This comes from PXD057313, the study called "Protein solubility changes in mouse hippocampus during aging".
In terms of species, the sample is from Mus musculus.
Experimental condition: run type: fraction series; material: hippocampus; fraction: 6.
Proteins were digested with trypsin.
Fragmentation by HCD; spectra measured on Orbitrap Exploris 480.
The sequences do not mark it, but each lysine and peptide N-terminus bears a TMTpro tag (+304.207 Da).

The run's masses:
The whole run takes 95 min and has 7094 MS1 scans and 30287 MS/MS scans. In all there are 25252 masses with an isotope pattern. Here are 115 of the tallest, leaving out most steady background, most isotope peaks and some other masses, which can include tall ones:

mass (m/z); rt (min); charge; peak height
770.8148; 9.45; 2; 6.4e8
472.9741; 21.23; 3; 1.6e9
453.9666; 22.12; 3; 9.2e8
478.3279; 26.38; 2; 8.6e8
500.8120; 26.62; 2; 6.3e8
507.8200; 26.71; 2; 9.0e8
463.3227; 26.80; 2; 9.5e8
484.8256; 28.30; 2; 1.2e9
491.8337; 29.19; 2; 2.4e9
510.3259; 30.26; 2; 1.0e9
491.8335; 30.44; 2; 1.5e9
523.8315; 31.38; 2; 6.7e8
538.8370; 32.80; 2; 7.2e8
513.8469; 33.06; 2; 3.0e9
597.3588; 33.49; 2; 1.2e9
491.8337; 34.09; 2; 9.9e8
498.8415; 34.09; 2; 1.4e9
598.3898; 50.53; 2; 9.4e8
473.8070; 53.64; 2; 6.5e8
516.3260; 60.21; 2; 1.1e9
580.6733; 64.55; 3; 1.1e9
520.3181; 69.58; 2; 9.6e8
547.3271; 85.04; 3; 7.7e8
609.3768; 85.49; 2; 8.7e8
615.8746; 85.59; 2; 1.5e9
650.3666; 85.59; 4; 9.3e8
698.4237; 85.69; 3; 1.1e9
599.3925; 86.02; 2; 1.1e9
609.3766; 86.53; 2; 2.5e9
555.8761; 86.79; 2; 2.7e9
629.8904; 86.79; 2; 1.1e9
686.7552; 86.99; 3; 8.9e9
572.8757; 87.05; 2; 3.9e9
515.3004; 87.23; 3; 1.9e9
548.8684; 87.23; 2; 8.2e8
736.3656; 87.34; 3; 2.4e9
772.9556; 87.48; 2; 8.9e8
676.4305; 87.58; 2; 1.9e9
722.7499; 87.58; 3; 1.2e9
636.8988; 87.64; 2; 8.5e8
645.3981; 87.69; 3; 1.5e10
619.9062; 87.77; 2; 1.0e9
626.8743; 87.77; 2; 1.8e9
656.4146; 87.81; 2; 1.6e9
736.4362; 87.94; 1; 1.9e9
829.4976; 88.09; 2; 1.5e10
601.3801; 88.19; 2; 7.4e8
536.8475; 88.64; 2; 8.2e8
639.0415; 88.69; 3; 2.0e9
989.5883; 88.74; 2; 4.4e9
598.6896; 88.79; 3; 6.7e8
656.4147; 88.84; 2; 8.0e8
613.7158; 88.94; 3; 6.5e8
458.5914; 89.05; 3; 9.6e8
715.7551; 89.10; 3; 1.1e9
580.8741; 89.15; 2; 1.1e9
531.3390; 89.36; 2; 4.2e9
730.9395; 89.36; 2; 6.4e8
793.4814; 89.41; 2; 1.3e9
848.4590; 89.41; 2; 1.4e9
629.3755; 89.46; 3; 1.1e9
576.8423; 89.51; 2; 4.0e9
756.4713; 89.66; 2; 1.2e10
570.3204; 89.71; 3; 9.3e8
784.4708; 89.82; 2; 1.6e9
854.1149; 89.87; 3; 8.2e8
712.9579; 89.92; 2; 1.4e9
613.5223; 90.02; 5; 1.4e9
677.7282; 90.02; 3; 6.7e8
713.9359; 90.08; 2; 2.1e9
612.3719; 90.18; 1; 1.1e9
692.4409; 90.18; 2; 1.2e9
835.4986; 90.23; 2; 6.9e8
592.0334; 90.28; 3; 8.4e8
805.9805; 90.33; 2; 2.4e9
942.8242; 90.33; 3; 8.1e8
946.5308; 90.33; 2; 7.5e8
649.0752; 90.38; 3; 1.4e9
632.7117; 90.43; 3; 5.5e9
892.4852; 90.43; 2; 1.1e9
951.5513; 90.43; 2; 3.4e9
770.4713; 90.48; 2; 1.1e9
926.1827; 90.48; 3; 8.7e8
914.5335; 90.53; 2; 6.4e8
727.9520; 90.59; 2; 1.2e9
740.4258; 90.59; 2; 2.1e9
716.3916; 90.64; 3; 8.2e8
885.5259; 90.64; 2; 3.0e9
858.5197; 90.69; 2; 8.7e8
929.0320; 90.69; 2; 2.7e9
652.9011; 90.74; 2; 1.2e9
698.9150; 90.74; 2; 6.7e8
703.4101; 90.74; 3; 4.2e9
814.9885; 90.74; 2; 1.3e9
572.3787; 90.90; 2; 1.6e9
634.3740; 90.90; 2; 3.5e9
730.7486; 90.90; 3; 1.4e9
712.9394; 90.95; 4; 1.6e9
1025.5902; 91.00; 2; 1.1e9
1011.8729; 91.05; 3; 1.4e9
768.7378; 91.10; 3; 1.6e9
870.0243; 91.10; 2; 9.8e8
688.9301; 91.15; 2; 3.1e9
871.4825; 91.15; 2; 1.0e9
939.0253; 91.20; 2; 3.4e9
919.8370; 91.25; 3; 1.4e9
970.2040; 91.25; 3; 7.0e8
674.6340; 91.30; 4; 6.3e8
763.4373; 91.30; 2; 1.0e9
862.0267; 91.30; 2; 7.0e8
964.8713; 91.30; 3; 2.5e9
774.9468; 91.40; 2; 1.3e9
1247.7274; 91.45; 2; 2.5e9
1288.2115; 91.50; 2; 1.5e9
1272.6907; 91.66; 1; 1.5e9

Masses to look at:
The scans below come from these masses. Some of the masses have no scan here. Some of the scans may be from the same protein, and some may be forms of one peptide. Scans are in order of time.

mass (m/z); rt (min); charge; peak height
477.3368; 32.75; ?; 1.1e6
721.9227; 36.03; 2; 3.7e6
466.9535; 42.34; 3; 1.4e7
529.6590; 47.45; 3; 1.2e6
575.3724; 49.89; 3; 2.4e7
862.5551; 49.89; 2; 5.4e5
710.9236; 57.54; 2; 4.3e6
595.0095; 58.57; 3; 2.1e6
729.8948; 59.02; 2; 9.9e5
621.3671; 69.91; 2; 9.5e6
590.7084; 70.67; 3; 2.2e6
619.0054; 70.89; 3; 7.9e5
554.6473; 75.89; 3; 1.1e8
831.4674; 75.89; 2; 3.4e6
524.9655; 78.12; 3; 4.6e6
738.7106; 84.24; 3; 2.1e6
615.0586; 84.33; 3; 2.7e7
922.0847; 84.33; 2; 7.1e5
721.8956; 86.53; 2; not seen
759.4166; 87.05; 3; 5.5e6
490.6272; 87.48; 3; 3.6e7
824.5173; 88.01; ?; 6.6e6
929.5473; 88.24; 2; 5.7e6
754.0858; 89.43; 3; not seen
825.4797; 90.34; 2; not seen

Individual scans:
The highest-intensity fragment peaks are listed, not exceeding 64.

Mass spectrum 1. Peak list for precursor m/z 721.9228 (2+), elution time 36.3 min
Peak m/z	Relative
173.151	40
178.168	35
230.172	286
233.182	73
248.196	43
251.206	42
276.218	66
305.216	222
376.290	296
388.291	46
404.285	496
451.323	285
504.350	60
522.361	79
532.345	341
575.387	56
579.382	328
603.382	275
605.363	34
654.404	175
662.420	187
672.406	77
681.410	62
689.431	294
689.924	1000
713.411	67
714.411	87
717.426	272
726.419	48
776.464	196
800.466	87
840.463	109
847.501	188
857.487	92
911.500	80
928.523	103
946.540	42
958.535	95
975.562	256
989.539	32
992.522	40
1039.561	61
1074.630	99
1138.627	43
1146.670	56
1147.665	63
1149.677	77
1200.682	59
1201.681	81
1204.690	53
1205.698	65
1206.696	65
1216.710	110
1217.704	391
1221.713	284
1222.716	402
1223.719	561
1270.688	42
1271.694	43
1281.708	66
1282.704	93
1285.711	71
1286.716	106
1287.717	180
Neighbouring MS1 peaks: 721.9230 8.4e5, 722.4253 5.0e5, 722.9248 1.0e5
Plausible peptides:
* VQANM[Oxidation]GAK (almost certain)
Protein: Methylmalonate-semialdehyde/malonate-semialdehyde dehydrogenase [acylating], mitochondrial (Aldh6a1, Q9EQ20)
Interpreted peaks: y1 451.32 | y2 522.36 | y3 579.38 | y4 726.42 | y5 840.46 | y6 911.50 | y7 1039.56 | b1 404.29 | b2 532.35 | b3 603.38 | b4 717.43 | b7 992.52 | y4-CH4SO 662.42 | y5-CH4SO 776.46 | y6-CH4SO 847.50 | y7-CH4SO 975.56 | b5-CH4SO 800.47 | b6-CH4SO 857.49 | b7-CH4SO 928.52 | a1 376.29 | a2 504.35 | a3 575.39 | a4 689.43 | parent-CH4SO^2+ 689.92 | parent-NH3^2+ 713.41 | intact tag 305.22

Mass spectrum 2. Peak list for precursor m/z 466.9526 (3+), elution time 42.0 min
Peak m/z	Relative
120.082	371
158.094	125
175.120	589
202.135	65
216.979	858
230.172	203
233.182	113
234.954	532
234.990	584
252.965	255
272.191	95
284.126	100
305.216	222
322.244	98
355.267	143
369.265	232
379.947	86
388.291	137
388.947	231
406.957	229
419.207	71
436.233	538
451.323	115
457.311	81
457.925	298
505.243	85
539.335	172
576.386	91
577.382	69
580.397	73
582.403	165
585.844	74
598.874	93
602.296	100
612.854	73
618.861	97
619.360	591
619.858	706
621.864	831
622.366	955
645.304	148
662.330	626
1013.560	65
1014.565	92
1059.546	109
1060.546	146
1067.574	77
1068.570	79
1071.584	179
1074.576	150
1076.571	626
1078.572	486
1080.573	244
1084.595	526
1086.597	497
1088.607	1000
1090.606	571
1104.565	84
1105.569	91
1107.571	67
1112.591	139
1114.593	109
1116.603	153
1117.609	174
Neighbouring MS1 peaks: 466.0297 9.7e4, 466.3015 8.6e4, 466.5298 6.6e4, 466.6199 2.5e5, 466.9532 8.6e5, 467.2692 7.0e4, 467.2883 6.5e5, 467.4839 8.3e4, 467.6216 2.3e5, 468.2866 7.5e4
Plausible peptides:
* KPEGGFR (highly likely)
Protein: Plasma membrane calcium-transporting ATPase 4 (Atp2b4, Q6Q477)
Interpreted peaks: y1 175.12 | y4 436.23 | y6 662.33 | b1^2+ 369.27 | b5^2+ 539.34 | y1-NH3 158.09 | y4-NH3 419.21 | y6-NH3 645.30 | F immonium 120.08 | intact tag 305.22

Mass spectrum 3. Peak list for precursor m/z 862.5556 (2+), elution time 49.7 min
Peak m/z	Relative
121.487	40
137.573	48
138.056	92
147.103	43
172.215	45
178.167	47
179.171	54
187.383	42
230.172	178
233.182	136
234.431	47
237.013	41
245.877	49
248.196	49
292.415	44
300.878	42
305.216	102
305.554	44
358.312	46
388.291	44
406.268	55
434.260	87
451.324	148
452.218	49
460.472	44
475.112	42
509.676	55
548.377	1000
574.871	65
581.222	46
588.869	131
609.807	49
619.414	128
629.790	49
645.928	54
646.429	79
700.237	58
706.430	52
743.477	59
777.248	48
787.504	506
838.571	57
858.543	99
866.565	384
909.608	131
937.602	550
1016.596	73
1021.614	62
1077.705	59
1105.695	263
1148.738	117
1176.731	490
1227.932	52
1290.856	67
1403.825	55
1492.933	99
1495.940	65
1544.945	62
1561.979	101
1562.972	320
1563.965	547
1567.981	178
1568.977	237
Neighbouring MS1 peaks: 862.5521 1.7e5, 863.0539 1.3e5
Plausible peptides:
* EKAPAAPK (almost certain)
Protein: Neurexin-2 (Nrxn2, E9Q7X7)
Interpreted peaks: y1 451.32 | y2 548.38 | y3 619.41 | y5 787.50 | y6 858.54 | y7 1290.86 | y7^2+ 645.93 | b1 434.26 | b2 866.57 | b3 937.60 | b5 1105.70 | b6 1176.73 | b6^2+ 588.87 | a1 406.27 | a2 838.57 | a3 909.61 | a5 1077.71 | a6 1148.74 | intact tag 305.22 | y7^2+ 13C 646.43

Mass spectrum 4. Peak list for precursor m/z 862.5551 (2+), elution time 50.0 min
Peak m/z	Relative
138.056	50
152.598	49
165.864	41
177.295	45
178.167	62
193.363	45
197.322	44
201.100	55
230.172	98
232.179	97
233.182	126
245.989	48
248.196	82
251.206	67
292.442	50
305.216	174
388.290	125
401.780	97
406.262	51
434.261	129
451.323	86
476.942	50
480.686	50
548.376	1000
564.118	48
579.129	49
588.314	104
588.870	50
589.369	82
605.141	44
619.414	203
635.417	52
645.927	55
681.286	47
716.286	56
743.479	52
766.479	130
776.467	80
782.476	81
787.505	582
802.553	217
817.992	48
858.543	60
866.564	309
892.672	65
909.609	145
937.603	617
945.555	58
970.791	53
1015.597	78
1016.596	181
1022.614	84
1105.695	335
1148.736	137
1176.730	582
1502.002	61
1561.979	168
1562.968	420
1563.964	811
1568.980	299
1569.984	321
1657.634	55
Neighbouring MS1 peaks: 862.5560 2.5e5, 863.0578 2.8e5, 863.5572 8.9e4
Same precursor as scan 3 and at about the same time. Shared peaks include scan 3's b6, b6^2+, y1, y2, y3, y5, y6 and y7^2+.
Plausible peptides:
* EKAPAAPK (almost certain)
Protein: Neurexin-2 (Nrxn2, E9Q7X7)
Interpreted peaks: y1 451.32 | y2 548.38 | y3 619.41 | y5 787.51 | y6 858.54 | y7^2+ 645.93 | b1 434.26 | b2 866.56 | b3 937.60 | b5 1105.70 | b6 1176.73 | b6^2+ 588.87 | a1 406.26 | a3 909.61 | a6 1148.74 | intact tag 305.22

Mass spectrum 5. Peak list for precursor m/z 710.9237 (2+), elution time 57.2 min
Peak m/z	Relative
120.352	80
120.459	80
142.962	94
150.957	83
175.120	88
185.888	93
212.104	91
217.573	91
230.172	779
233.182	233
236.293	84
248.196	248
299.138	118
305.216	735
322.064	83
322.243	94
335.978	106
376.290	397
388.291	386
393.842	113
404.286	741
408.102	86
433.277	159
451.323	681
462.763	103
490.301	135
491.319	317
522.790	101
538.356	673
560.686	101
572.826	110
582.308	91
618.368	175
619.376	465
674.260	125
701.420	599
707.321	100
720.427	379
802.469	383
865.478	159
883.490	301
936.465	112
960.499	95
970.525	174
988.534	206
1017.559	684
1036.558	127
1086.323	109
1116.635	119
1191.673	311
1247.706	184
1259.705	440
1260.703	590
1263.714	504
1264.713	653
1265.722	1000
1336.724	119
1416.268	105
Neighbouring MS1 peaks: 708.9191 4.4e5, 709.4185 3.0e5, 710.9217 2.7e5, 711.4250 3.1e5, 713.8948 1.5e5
Plausible peptides:
* VSQTYSK (almost certain)
Protein: Adenylate cyclase type 9 (Adcy9, P51830)
Interpreted peaks: y1 451.32 | y2 538.36 | y3 701.42 | y4 802.47 | y6 1017.56 | b1 404.29 | b2 491.32 | b3 619.38 | b4 720.43 | b5 883.49 | b6 970.53 | b5-H2O 865.48 | a1 376.29 | intact tag 305.22

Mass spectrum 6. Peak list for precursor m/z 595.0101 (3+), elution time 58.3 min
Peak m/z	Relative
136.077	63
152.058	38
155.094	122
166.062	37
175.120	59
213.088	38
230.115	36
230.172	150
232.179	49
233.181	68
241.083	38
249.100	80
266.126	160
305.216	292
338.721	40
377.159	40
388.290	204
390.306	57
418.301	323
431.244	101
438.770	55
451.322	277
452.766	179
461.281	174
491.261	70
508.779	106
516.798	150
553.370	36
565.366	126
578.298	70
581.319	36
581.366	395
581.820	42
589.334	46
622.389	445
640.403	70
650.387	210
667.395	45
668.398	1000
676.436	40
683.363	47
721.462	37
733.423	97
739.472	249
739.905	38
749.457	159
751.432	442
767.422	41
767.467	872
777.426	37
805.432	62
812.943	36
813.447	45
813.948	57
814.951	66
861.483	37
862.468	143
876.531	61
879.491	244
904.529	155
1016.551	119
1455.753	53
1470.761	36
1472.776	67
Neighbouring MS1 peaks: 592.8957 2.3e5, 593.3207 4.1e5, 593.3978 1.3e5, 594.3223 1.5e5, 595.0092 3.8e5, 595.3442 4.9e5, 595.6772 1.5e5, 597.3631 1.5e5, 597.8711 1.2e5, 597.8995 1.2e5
Plausible peptides:
* LYSVHQEGNK (almost certain)
Protein: T-complex protein 1 subunit theta (Cct8, P42932)
Interpreted peaks: y1 451.32 | y2 565.37 | y3 622.39 | y4 751.43 | y5 879.49 | y6 1016.55 | y6^2+ 508.78 | y9^2+ 683.36 | b1 418.30 | b2 581.37 | b3 668.40 | b4 767.47 | b5 904.53 | b5^2+ 452.77 | b6^2+ 516.80 | b7^2+ 581.32 | y4-H2O 733.42 | y5-H2O 861.48 | y5-NH3 862.47 | y5-H2O^2+ 431.24 | b3-H2O 650.39 | b4-H2O 749.46 | a1 390.31 | a2 553.37 | a3 640.40 | a4 739.47 | a5 876.53 | parent-NH3^3+ 589.33 | internal-HQ 266.13 | Y immonium 136.08 | intact tag 305.22 | b7^2+ 13C 581.82

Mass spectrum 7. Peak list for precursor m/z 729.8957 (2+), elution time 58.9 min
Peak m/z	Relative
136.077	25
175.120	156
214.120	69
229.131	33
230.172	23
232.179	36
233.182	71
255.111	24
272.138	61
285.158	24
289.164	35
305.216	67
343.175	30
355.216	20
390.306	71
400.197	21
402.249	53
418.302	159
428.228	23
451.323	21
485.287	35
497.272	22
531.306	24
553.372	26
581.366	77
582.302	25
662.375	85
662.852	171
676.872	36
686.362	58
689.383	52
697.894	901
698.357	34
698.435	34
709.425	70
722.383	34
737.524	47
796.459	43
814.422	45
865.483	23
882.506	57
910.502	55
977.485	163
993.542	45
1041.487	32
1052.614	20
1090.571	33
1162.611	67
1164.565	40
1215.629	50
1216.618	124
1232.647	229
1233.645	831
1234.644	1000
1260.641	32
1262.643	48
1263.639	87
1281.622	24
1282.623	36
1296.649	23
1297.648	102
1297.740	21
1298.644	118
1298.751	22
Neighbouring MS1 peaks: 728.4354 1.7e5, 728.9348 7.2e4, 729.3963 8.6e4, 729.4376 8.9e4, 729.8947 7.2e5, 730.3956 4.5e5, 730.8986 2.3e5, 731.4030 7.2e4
Plausible peptides:
* IYQSNM[Oxidation]LNR (highly likely)
Protein: Glutamate receptor ionotropic, NMDA 2B (Grin2b, Q01097)
Interpreted peaks: y1 175.12 | y2 289.16 | y3 402.25 | y8 1041.49 | b1 418.30 | b2 581.37 | b3 709.43 | b4 796.46 | b5 910.50 | y2-NH3 272.14 | y4-CH4SO 485.29 | y6-CH4SO 686.36 | y7-CH4SO 814.42 | y8-CH4SO 977.49 | b6-CH4SO 993.54 | a1 390.31 | a2 553.37 | a5 882.51 | parent-CH4SO^2+ 697.89 | Y immonium 136.08 | intact tag 305.22

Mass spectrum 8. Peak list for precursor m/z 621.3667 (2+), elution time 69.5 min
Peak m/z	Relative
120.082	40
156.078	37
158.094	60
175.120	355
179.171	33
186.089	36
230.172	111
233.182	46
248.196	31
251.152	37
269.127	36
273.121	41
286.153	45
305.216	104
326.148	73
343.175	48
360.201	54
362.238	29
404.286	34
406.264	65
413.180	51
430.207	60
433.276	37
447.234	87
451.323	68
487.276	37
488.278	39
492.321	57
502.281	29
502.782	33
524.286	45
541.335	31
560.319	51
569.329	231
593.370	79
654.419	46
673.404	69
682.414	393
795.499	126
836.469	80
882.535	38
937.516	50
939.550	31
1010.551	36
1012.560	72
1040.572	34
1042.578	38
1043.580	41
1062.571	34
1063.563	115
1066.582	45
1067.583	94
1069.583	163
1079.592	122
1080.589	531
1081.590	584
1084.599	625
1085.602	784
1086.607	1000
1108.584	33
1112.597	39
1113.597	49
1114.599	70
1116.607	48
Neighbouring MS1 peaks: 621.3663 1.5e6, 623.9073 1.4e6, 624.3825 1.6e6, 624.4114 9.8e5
Plausible peptides:
* TYLISGQR (almost certain)
Protein: Adenylate cyclase type 9 (Adcy9, P51830)
Interpreted peaks: y1 175.12 | y3 360.20 | y4 447.23 | y5 560.32 | y6 673.40 | y7 836.47 | b1 406.26 | b2 569.33 | b3 682.41 | b4 795.50 | b5 882.54 | b6 939.55 | y1-NH3 158.09 | y2-NH3 286.15 | y3-NH3 343.18 | y4-NH3 430.21 | a2 541.34 | a3 654.42 | internal-SGQ 273.12 | intact tag 305.22

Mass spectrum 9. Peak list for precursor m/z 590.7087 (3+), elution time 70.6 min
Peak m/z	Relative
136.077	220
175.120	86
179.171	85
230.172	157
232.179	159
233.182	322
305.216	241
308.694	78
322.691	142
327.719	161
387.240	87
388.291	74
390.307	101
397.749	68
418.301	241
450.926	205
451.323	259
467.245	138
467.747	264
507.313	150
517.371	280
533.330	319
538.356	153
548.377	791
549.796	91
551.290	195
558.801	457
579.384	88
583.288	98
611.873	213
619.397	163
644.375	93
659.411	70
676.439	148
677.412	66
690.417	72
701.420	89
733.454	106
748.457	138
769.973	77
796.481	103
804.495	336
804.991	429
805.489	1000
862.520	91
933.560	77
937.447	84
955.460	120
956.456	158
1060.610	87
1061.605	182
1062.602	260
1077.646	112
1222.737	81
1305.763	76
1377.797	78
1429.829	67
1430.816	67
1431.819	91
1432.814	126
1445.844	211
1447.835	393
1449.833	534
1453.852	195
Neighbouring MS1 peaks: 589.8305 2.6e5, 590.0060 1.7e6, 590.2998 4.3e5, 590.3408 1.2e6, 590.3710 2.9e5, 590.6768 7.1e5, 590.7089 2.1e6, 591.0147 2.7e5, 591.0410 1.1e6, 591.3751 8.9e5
Plausible peptides:
* LDGKAEPK (almost certain)
Protein: Ras GTPase-activating-like protein IQGAP2 (Iqgap2, Q3UQ44)
Interpreted peaks: y1 451.32 | y2 548.38 | y4 748.46 | y6^2+ 619.40 | b1 418.30 | b2 533.33 | b6 1222.74 | b6^2+ 611.87 | y3-H2O 659.41 | a1 390.31 | internal-GKAE 690.42 | intact tag 305.22

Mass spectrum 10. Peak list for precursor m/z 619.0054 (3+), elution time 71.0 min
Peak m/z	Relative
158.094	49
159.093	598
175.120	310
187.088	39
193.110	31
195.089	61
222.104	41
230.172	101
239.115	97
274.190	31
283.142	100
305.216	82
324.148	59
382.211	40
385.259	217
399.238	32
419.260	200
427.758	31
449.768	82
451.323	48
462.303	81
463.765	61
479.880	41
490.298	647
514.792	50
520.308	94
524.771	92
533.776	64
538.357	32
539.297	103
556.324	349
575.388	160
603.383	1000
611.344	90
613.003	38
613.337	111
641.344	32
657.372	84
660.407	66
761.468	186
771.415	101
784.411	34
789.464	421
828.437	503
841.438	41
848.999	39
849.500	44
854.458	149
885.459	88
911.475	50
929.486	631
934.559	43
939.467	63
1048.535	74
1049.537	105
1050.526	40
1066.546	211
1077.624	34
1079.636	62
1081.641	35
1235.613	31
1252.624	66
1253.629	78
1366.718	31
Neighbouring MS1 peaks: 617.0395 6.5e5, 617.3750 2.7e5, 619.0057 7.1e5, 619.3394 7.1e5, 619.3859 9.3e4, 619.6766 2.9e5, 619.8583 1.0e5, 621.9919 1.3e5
Plausible peptides:
* NALWHTGNTPGQVR (almost certain)
Protein: Thrombospondin-1 (Thbs1, P35441)
Interpreted peaks: y1 175.12 | y2 274.19 | y5 556.32 | y6 657.37 | y7 771.42 | y8 828.44 | y9 929.49 | y10 1066.55 | y10^2+ 533.78 | y11 1252.62 | b1 419.26 | b2 490.30 | b3 603.38 | b4 789.46 | b5^2+ 463.77 | y1-NH3 158.09 | y5-NH3 539.30 | y9-H2O 911.48 | y10-H2O 1048.54 | y10-H2O^2+ 524.77 | b9-H2O^2+ 641.34 | a2 462.30 | a3 575.39 | a4 761.47 | parent-H2O^3+ 613.00 | internal-HT 239.12 | internal-PGQ 283.14 | internal-WH 324.15 | internal-PGQV 382.21 | W immonium 159.09 | intact tag 305.22 | y11 13C 1253.63

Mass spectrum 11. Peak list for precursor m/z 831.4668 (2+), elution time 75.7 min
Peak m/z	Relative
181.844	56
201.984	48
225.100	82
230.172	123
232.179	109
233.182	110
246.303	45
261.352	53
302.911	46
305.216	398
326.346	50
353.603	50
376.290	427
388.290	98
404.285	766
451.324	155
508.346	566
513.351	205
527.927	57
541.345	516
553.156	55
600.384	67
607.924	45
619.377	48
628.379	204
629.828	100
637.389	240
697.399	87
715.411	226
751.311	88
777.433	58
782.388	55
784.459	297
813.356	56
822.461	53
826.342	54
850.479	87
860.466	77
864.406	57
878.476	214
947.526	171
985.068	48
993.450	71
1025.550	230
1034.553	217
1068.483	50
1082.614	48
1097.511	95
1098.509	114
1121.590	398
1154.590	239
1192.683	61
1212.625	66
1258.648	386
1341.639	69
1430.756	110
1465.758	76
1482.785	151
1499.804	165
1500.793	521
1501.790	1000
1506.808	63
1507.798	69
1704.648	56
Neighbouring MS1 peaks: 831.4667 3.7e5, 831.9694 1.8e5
Plausible peptides:
* VHSSYFEGK (almost certain)
Protein: IQ motif and SEC7 domain-containing protein 1 (Iqsec1, Q8R0S2)
Interpreted peaks: y1 451.32 | y2 508.35 | y3 637.39 | y4 784.46 | y5 947.53 | y6 1034.55 | y7 1121.59 | y8 1258.65 | y8^2+ 629.83 | b1 404.29 | b2 541.35 | b3 628.38 | b4 715.41 | b5 878.48 | b6 1025.55 | b7 1154.59 | y3-H2O 619.38 | b4-H2O 697.40 | b5-H2O 860.47 | a1 376.29 | a2 513.35 | a3 600.38 | a5 850.48 | parent-H2O^2+ 822.46 | internal-HS 225.10 | intact tag 305.22

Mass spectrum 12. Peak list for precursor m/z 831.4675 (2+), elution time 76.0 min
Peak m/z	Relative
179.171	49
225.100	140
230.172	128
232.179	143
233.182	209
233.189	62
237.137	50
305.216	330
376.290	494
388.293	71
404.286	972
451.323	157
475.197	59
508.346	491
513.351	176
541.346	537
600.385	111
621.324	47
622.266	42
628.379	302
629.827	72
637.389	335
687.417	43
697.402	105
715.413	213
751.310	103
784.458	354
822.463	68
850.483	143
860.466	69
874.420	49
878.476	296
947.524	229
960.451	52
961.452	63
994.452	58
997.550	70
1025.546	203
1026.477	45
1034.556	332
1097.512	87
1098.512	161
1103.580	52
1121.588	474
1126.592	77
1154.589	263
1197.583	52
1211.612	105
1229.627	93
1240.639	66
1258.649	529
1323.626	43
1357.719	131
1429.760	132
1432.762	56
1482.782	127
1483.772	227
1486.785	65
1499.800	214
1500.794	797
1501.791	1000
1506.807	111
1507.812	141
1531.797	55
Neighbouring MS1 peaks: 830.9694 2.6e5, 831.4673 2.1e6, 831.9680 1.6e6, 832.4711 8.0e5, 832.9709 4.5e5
Same precursor as scan 11 and at about the same time. Recurring here: that scan's y2, y3, y4, y5, y6, y7, y8 and y8^2+.
Plausible peptides:
* VHSSYFEGK (almost certain)
Protein: IQ motif and SEC7 domain-containing protein 1 (Iqsec1, Q8R0S2)
Interpreted peaks: y1 451.32 | y2 508.35 | y3 637.39 | y4 784.46 | y5 947.52 | y6 1034.56 | y7 1121.59 | y8 1258.65 | y8^2+ 629.83 | b1 404.29 | b2 541.35 | b3 628.38 | b4 715.41 | b5 878.48 | b6 1025.55 | b7 1154.59 | b8 1211.61 | y7-H2O 1103.58 | y8-H2O 1240.64 | b4-H2O 697.40 | b5-H2O 860.47 | a1 376.29 | a2 513.35 | a3 600.39 | a4 687.42 | a5 850.48 | a6 997.55 | a7 1126.59 | parent-H2O^2+ 822.46 | internal-HS 225.10 | internal-HSSY 475.20 | intact tag 305.22

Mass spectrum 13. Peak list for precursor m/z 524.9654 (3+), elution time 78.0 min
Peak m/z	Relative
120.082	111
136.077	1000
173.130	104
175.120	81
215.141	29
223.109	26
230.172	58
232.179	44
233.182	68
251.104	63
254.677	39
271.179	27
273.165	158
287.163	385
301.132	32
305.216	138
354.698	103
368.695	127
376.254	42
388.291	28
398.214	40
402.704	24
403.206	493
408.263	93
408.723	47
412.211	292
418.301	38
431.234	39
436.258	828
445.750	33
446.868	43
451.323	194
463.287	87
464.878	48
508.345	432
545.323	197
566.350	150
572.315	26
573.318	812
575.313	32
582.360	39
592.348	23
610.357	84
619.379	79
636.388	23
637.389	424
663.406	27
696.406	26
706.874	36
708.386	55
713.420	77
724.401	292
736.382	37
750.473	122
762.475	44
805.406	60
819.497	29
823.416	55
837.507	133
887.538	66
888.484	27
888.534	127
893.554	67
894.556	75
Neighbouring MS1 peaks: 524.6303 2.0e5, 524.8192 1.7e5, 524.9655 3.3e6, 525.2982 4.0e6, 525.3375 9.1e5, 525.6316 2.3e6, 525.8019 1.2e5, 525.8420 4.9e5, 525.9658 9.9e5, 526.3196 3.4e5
Plausible peptides:
* MHYSIEGK (almost certain)
Protein: Teneurin-2 (Tenm2, Q9WTS5)
Interpreted peaks: y1 451.32 | y2 508.35 | y2^2+ 254.68 | y3 637.39 | y4 750.47 | y5 837.51 | b1 436.26 | b2 573.32 | b2^2+ 287.16 | b3 736.38 | b3^2+ 368.70 | b4 823.42 | b4^2+ 412.21 | y3-H2O 619.38 | y5-H2O 819.50 | b4-H2O 805.41 | b4-H2O^2+ 403.21 | a1 408.26 | a2 545.32 | a3 708.39 | internal-YS-CO 223.11 | internal-YS 251.10 | internal-HY 301.13 | Y immonium 136.08 | intact tag 305.22

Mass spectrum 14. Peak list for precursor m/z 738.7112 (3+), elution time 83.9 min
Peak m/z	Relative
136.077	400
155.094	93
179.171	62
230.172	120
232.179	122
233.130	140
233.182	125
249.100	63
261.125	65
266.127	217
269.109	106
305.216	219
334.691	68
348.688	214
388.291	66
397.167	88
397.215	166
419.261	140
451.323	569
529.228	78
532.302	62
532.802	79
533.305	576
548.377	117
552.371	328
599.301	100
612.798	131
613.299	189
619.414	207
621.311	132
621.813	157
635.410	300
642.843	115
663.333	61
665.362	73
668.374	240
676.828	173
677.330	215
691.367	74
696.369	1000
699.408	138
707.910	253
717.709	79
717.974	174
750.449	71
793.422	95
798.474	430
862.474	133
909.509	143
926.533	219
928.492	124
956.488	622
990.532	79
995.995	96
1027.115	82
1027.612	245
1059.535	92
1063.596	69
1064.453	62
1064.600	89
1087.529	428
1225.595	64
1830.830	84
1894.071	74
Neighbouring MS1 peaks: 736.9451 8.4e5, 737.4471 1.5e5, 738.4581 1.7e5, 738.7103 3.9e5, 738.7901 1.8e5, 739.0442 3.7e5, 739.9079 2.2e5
Plausible peptides:
* NNYPYMHQYM[Oxidation]TK (almost certain)
Protein: Glutamate receptor ionotropic, NMDA 2A (Grin2a, P35436)
Interpreted peaks: y1 451.32 | y2 552.37 | y3 699.41 | y4 862.47 | y5 990.53 | b1 419.26 | b2 533.31 | b3 696.37 | b4 793.42 | b5 956.49 | b6 1087.53 | b7^2+ 612.80 | b8^2+ 676.83 | y3-CH4SO 635.41 | y4-CH4SO 798.47 | y5-CH4SO 926.53 | y6-CH4SO 1063.60 | y7-NH3^2+ 621.31 | a3 668.37 | a5 928.49 | a6 1059.54 | internal-YP-CO 233.13 | internal-YP 261.13 | internal-HQ 266.13 | internal-MH 269.11 | internal-MHQ 397.17 | internal-PYMH 529.23 | Y immonium 136.08 | intact tag 305.22 | b7^2+ 13C 613.30 | y7-NH3^2+ 13C 621.81 | b8^2+ 13C 677.33 | y6-CH4SO 13C 1064.60

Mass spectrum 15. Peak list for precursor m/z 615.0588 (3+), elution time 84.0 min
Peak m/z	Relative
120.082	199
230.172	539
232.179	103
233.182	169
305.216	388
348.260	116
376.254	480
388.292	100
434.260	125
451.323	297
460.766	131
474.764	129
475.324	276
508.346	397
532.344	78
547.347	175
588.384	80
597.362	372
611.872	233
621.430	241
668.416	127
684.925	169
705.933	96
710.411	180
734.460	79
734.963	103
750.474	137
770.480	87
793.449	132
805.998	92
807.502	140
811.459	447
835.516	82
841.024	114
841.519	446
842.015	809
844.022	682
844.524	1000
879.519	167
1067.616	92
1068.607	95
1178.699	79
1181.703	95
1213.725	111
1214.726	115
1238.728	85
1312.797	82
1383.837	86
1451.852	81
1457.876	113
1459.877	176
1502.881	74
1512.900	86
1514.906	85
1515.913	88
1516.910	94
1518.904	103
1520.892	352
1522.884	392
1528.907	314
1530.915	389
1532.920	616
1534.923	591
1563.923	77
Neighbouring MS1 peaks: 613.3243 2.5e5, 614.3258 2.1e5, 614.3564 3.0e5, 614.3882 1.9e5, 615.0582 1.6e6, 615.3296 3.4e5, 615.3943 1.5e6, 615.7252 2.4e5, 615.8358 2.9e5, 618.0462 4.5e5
Plausible peptides:
* AVGKEELGK (almost certain)
Protein: Hypoxia up-regulated protein 1 (Hyou1, Q9JKR6)
Interpreted peaks: y1 451.32 | y2 508.35 | y3 621.43 | y4 750.47 | y5 879.52 | y7^2+ 684.93 | y8^2+ 734.46 | b1 376.25 | b2 475.32 | b3 532.34 | b5^2+ 547.35 | b6^2+ 611.87 | b7^2+ 668.42 | a1 348.26 | intact tag 305.22 | y8^2+ 13C 734.96

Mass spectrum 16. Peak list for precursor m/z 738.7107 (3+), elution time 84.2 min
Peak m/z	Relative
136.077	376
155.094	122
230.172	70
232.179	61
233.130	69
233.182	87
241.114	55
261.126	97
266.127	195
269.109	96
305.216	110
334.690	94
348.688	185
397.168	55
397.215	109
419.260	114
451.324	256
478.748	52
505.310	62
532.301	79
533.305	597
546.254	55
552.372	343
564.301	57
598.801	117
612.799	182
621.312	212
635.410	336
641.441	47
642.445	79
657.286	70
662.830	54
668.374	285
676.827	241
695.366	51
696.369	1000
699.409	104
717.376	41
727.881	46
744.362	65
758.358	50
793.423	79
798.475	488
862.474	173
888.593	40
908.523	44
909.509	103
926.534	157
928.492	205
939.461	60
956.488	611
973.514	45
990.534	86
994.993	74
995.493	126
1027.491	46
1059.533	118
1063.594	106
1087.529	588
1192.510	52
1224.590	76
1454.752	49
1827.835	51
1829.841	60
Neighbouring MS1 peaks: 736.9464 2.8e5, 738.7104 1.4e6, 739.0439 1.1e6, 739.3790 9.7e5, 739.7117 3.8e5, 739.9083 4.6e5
Same precursor as scan 14 and at about the same time. Recurring here: that scan's b6, b7^2+, b8^2+, y1, y2, y3, y4 and y5.
Plausible peptides:
* NNYPYMHQYM[Oxidation]TK (almost certain)
Protein: Glutamate receptor ionotropic, NMDA 2A (Grin2a, P35436)
Interpreted peaks: y1 451.32 | y2 552.37 | y3 699.41 | y4 862.47 | y5 990.53 | y6^2+ 564.30 | b1 419.26 | b2 533.31 | b3 696.37 | b4 793.42 | b5 956.49 | b6 1087.53 | b7 1224.59 | b7^2+ 612.80 | b8^2+ 676.83 | b9^2+ 758.36 | y3-CH4SO 635.41 | y4-CH4SO 798.48 | y5-CH4SO 926.53 | y5-NH3 973.51 | y6-CH4SO 1063.59 | y6-CH4SO^2+ 532.30 | y7-NH3^2+ 621.31 | y9-CH4SO 1454.75 | b5-NH3 939.46 | a2 505.31 | a3 668.37 | a5 928.49 | a6 1059.53 | parent-CH4SO^3+ 717.38 | internal-YP-CO 233.13 | internal-MH-CO 241.11 | internal-YP 261.13 | internal-HQ 266.13 | internal-MH 269.11 | internal-MHQ 397.17 | internal-PYMHQ 657.29 | Y immonium 136.08 | intact tag 305.22

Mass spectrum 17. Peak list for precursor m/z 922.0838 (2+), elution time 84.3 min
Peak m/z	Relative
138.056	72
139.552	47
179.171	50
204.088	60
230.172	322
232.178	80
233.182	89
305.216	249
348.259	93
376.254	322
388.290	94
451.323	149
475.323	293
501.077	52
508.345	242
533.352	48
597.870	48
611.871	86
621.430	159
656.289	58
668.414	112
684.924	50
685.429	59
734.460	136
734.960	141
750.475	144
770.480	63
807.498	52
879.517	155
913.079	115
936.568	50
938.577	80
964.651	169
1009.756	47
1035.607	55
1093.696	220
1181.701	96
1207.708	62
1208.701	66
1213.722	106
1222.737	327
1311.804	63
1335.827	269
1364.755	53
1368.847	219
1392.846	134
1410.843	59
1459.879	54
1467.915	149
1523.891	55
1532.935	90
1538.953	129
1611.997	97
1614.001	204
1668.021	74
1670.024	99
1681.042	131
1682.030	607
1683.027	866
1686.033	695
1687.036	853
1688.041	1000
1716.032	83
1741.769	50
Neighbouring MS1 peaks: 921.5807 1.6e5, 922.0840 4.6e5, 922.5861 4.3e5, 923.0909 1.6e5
The same neutral mass as scan 15, in a different charge state and at about the same time. Shared peaks include that scan's b7^2+, y1, y2, y3, y4, y5, y7^2+ and y8^2+.
Plausible peptides:
* AVGKEELGK (almost certain)
Protein: Hypoxia up-regulated protein 1 (Hyou1, Q9JKR6)
Interpreted peaks: y1 451.32 | y2 508.35 | y3 621.43 | y4 750.48 | y5 879.52 | y7 1368.85 | y7^2+ 684.92 | y8 1467.92 | y8^2+ 734.46 | b1 376.25 | b2 475.32 | b4 964.65 | b5 1093.70 | b6 1222.74 | b6^2+ 611.87 | b7 1335.83 | b7^2+ 668.41 | b8 1392.85 | a1 348.26 | parent-H2O^2+ 913.08 | intact tag 305.22 | y7^2+ 13C 685.43 | y8^2+ 13C 734.96

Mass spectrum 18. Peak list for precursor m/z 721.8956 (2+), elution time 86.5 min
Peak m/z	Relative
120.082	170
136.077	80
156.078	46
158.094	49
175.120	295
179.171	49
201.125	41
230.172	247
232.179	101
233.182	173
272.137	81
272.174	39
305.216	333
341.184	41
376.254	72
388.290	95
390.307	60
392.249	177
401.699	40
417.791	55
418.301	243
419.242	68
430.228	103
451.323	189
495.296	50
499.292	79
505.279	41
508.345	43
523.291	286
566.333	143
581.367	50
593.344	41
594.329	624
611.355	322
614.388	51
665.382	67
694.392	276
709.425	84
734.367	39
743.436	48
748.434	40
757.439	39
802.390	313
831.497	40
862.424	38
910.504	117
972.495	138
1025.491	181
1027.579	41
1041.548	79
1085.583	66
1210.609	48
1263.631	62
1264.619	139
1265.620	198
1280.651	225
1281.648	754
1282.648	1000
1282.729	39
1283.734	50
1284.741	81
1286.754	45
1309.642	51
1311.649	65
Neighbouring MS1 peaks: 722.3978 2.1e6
Relative to scan 7, this peptide measures about 16.00 Da lighter. Shared peaks include scan 7's b1, b2, b3, b5 and y1. Shifted by that mass: that scan's y8 to 1025.49.
Plausible peptides:
* IYQSNMLNR (almost certain)
Protein: Glutamate receptor ionotropic, NMDA 2B (Grin2b, Q01097)
Interpreted peaks: y1 175.12 | y6 734.37 | y7 862.42 | y8 1025.49 | b1 418.30 | b2 581.37 | b3 709.43 | b5 910.50 | b6 1041.55 | y1-NH3 158.09 | y2-NH3 272.14 | a1 390.31 | Y immonium 136.08 | intact tag 305.22

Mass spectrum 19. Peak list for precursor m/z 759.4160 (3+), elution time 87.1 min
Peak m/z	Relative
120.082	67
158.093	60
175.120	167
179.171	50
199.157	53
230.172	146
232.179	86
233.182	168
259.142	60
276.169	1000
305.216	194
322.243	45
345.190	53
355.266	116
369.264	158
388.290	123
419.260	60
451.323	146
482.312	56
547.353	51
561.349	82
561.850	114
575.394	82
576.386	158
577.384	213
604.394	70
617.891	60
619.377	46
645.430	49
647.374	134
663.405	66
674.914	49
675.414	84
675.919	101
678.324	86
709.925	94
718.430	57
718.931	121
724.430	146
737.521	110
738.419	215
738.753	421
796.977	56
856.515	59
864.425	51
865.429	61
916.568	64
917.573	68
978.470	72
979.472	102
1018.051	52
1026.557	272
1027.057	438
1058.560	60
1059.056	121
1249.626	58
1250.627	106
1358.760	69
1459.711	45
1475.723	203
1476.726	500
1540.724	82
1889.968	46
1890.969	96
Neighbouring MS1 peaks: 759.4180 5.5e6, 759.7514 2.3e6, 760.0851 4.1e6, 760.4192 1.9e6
Plausible peptides:
* KPEGTINSVGFM[Oxidation]DTR (almost certain)
Protein: Signal-induced proliferation-associated 1-like protein 1 (Sipa1l1, Q8C0T5)
Interpreted peaks: y1 175.12 | y2 276.17 | b1 737.52 | b1^2+ 369.26 | b3^2+ 482.31 | b5^2+ 561.35 | b6^2+ 617.89 | b7^2+ 674.91 | b8^2+ 718.43 | y1-NH3 158.09 | y2-NH3 259.14 | y6-CH4SO 678.32 | y8-CH4SO 864.43 | y9-CH4SO 978.47 | y12-CH4SO 1249.63 | y14-CH4SO 1475.72 | F immonium 120.08 | intact tag 305.22 | b5^2+ 13C 561.85

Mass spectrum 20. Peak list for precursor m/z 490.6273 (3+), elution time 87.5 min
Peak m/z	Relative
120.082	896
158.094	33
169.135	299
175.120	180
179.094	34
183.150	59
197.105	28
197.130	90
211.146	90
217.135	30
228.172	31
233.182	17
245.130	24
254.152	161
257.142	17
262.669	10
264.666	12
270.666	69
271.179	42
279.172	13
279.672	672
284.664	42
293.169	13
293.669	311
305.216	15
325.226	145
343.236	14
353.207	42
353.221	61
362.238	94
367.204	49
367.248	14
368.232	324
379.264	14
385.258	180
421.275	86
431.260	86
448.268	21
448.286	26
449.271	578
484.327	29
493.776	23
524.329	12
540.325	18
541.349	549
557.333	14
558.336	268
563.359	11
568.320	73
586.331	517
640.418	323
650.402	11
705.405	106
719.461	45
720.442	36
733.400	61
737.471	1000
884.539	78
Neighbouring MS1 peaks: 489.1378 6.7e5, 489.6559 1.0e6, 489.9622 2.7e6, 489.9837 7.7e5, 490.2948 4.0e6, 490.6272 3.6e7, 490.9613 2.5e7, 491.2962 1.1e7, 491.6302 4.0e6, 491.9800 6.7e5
Plausible peptides:
* GSHFPVGVPLR (almost certain)
Protein: Pleckstrin homology domain containing, family A member 5 (Plekha5, E9Q6H8)
Interpreted peaks: y1 175.12 | y3 385.26 | y4 484.33 | y5 541.35 | y5^2+ 271.18 | y6 640.42 | y7 737.47 | y8 884.54 | b1 362.24 | b2 449.27 | b3 586.33 | b3^2+ 293.67 | b4 733.40 | b4^2+ 367.20 | b7^2+ 493.78 | y1-NH3 158.09 | y3-H2O 367.25 | y3-NH3 368.23 | y5-NH3^2+ 262.67 | y7-NH3 720.44 | b2-H2O 431.26 | b3-H2O 568.32 | b3-H2O^2+ 284.66 | a2 421.28 | a3 558.34 | a4 705.41 | internal-PV-CO 169.14 | internal-PL-CO 183.15 | internal-PV 197.13 | internal-PL 211.15 | internal-FP-CO 217.14 | internal-FP 245.13 | internal-PVG 254.15 | internal-PVGV 353.22 | internal-PVGVPL 563.36 | F immonium 120.08 | intact tag 305.22

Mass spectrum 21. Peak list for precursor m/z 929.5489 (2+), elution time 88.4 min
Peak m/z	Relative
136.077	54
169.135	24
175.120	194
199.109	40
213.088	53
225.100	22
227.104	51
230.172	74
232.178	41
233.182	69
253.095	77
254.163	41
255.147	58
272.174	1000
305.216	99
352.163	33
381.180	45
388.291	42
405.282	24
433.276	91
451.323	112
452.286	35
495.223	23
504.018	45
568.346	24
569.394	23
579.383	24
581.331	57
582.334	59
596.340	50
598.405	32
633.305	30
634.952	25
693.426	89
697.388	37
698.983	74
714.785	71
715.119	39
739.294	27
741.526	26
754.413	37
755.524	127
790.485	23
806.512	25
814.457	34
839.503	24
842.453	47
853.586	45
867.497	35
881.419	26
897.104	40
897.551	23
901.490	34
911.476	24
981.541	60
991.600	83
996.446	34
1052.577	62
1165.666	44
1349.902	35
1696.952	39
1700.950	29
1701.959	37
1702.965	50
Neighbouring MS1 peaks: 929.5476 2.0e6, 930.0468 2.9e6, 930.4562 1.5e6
Plausible peptides:
* QYTGINAINQK (almost certain)
Protein: Actin-related protein 3B (Actr3b, Q641P0)
Interpreted peaks: y1 451.32 | y2 579.38 | y3 693.43 | y4 806.51 | y6 991.60 | b1 433.28 | b2 596.34 | b3 697.39 | b4 754.41 | b5 867.50 | b6 981.54 | b7 1052.58 | b8 1165.67 | a1 405.28 | a2 568.35 | a5 839.50 | Y immonium 136.08 | intact tag 305.22

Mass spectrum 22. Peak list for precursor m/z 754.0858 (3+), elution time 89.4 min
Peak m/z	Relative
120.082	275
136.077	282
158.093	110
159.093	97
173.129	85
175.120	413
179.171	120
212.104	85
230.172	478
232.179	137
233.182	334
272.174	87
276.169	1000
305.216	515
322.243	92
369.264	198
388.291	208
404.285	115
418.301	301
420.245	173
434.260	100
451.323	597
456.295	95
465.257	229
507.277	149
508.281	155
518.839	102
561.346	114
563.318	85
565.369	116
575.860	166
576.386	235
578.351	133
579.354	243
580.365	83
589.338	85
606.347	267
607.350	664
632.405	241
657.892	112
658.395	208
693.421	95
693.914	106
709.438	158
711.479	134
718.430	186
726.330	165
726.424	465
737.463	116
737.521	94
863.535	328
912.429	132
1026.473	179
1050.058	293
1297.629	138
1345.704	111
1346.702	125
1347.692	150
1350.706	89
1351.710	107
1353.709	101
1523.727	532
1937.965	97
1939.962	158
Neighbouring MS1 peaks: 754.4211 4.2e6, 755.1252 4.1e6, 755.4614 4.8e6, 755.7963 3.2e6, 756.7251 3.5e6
Compared with scan 19, the neutral mass is about 15.99 Da lighter. Recurring here: that scan's b1, b1^2+, b5^2+, b8^2+, y1 and y2.
Plausible peptides:
* KPEGTINSVGFMDTR (almost certain)
Protein: Signal-induced proliferation-associated 1-like protein 1 (Sipa1l1, Q8C0T5)
Interpreted peaks: y1 175.12 | y2 276.17 | y6 726.33 | y8 912.43 | y9 1026.47 | y12 1297.63 | y14 1523.73 | b1 737.52 | b1^2+ 369.26 | b5^2+ 561.35 | b8^2+ 718.43 | y1-NH3 158.09 | F immonium 120.08 | intact tag 305.22

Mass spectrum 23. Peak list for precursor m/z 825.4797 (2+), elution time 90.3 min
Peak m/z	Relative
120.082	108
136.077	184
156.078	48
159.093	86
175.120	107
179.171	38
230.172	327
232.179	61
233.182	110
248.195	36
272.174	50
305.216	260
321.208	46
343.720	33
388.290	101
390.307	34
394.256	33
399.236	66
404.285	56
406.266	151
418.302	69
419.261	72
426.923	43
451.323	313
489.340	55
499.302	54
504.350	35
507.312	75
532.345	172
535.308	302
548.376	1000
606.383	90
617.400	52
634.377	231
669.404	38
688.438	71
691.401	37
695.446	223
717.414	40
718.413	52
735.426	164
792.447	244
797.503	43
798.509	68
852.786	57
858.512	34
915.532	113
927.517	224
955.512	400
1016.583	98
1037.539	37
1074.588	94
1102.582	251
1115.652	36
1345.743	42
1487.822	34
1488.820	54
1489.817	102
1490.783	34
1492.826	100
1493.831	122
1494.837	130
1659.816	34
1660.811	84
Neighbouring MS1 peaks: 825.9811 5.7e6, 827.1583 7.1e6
Plausible peptides:
* TEVTGYFPK (almost certain)
Protein: Lysosomal alpha-glucosidase (Gaa, P70699)
Interpreted peaks: y1 451.32 | y2 548.38 | y3 695.45 | y4 858.51 | y5 915.53 | y6 1016.58 | y7 1115.65 | b1 406.27 | b2 535.31 | b3 634.38 | b4 735.43 | b5 792.45 | b6 955.51 | b7 1102.58 | b4-H2O 717.41 | a2 507.31 | a3 606.38 | a6 927.52 | a7 1074.59 | F immonium 120.08 | Y immonium 136.08 | intact tag 305.22

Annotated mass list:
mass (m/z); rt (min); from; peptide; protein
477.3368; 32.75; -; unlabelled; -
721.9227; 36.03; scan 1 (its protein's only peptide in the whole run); VQANM[Oxidation]GAK; Aldh6a1 (rests on one peptide)
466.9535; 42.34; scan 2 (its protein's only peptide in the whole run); KPEGGFR; Atp2b4 (rests on one peptide)
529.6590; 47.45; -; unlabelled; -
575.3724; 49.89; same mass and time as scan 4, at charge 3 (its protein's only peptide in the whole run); EKAPAAPK; Nrxn2 (rests on one peptide)
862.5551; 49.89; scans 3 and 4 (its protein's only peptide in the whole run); EKAPAAPK; Nrxn2 (rests on one peptide)
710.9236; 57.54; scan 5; VSQTYSK; Adcy9
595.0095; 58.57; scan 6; LYSVHQEGNK; Cct8
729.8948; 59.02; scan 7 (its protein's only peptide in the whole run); IYQSNM[Oxidation]LNR; Grin2b (rests on one peptide)
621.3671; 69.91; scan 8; TYLISGQR; Adcy9
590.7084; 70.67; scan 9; LDGKAEPK; Iqgap2
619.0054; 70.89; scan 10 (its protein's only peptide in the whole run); NALWHTGNTPGQVR; Thbs1 (rests on one peptide)
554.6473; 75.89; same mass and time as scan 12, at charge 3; VHSSYFEGK; Iqsec1
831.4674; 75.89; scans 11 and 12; VHSSYFEGK; Iqsec1
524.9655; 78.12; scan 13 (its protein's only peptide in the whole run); MHYSIEGK; Tenm2 (rests on one peptide)
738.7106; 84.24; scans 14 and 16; NNYPYMHQYM[Oxidation]TK; Grin2a
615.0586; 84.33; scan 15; AVGKEELGK; Hyou1
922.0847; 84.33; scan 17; AVGKEELGK; Hyou1
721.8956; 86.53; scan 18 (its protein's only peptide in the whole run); IYQSNMLNR; Grin2b (rests on one peptide)
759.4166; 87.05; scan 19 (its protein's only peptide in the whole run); KPEGTINSVGFM[Oxidation]DTR; Sipa1l1 (rests on one peptide)
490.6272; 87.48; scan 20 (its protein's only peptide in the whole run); GSHFPVGVPLR; Plekha5 (rests on one peptide)
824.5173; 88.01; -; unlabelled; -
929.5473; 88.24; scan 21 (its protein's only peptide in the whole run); QYTGINAINQK; Actr3b (rests on one peptide)
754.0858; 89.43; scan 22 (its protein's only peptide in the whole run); KPEGTINSVGFMDTR; Sipa1l1 (rests on one peptide)
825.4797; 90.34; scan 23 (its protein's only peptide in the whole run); TEVTGYFPK; Gaa (rests on one peptide)

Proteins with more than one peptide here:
- Scans 5 and 8: 2 peptides of Adenylate cyclase type 9 (Adcy9, P51830). These scans cover residues 568-575 and 1046-1052 of its 1353 residues.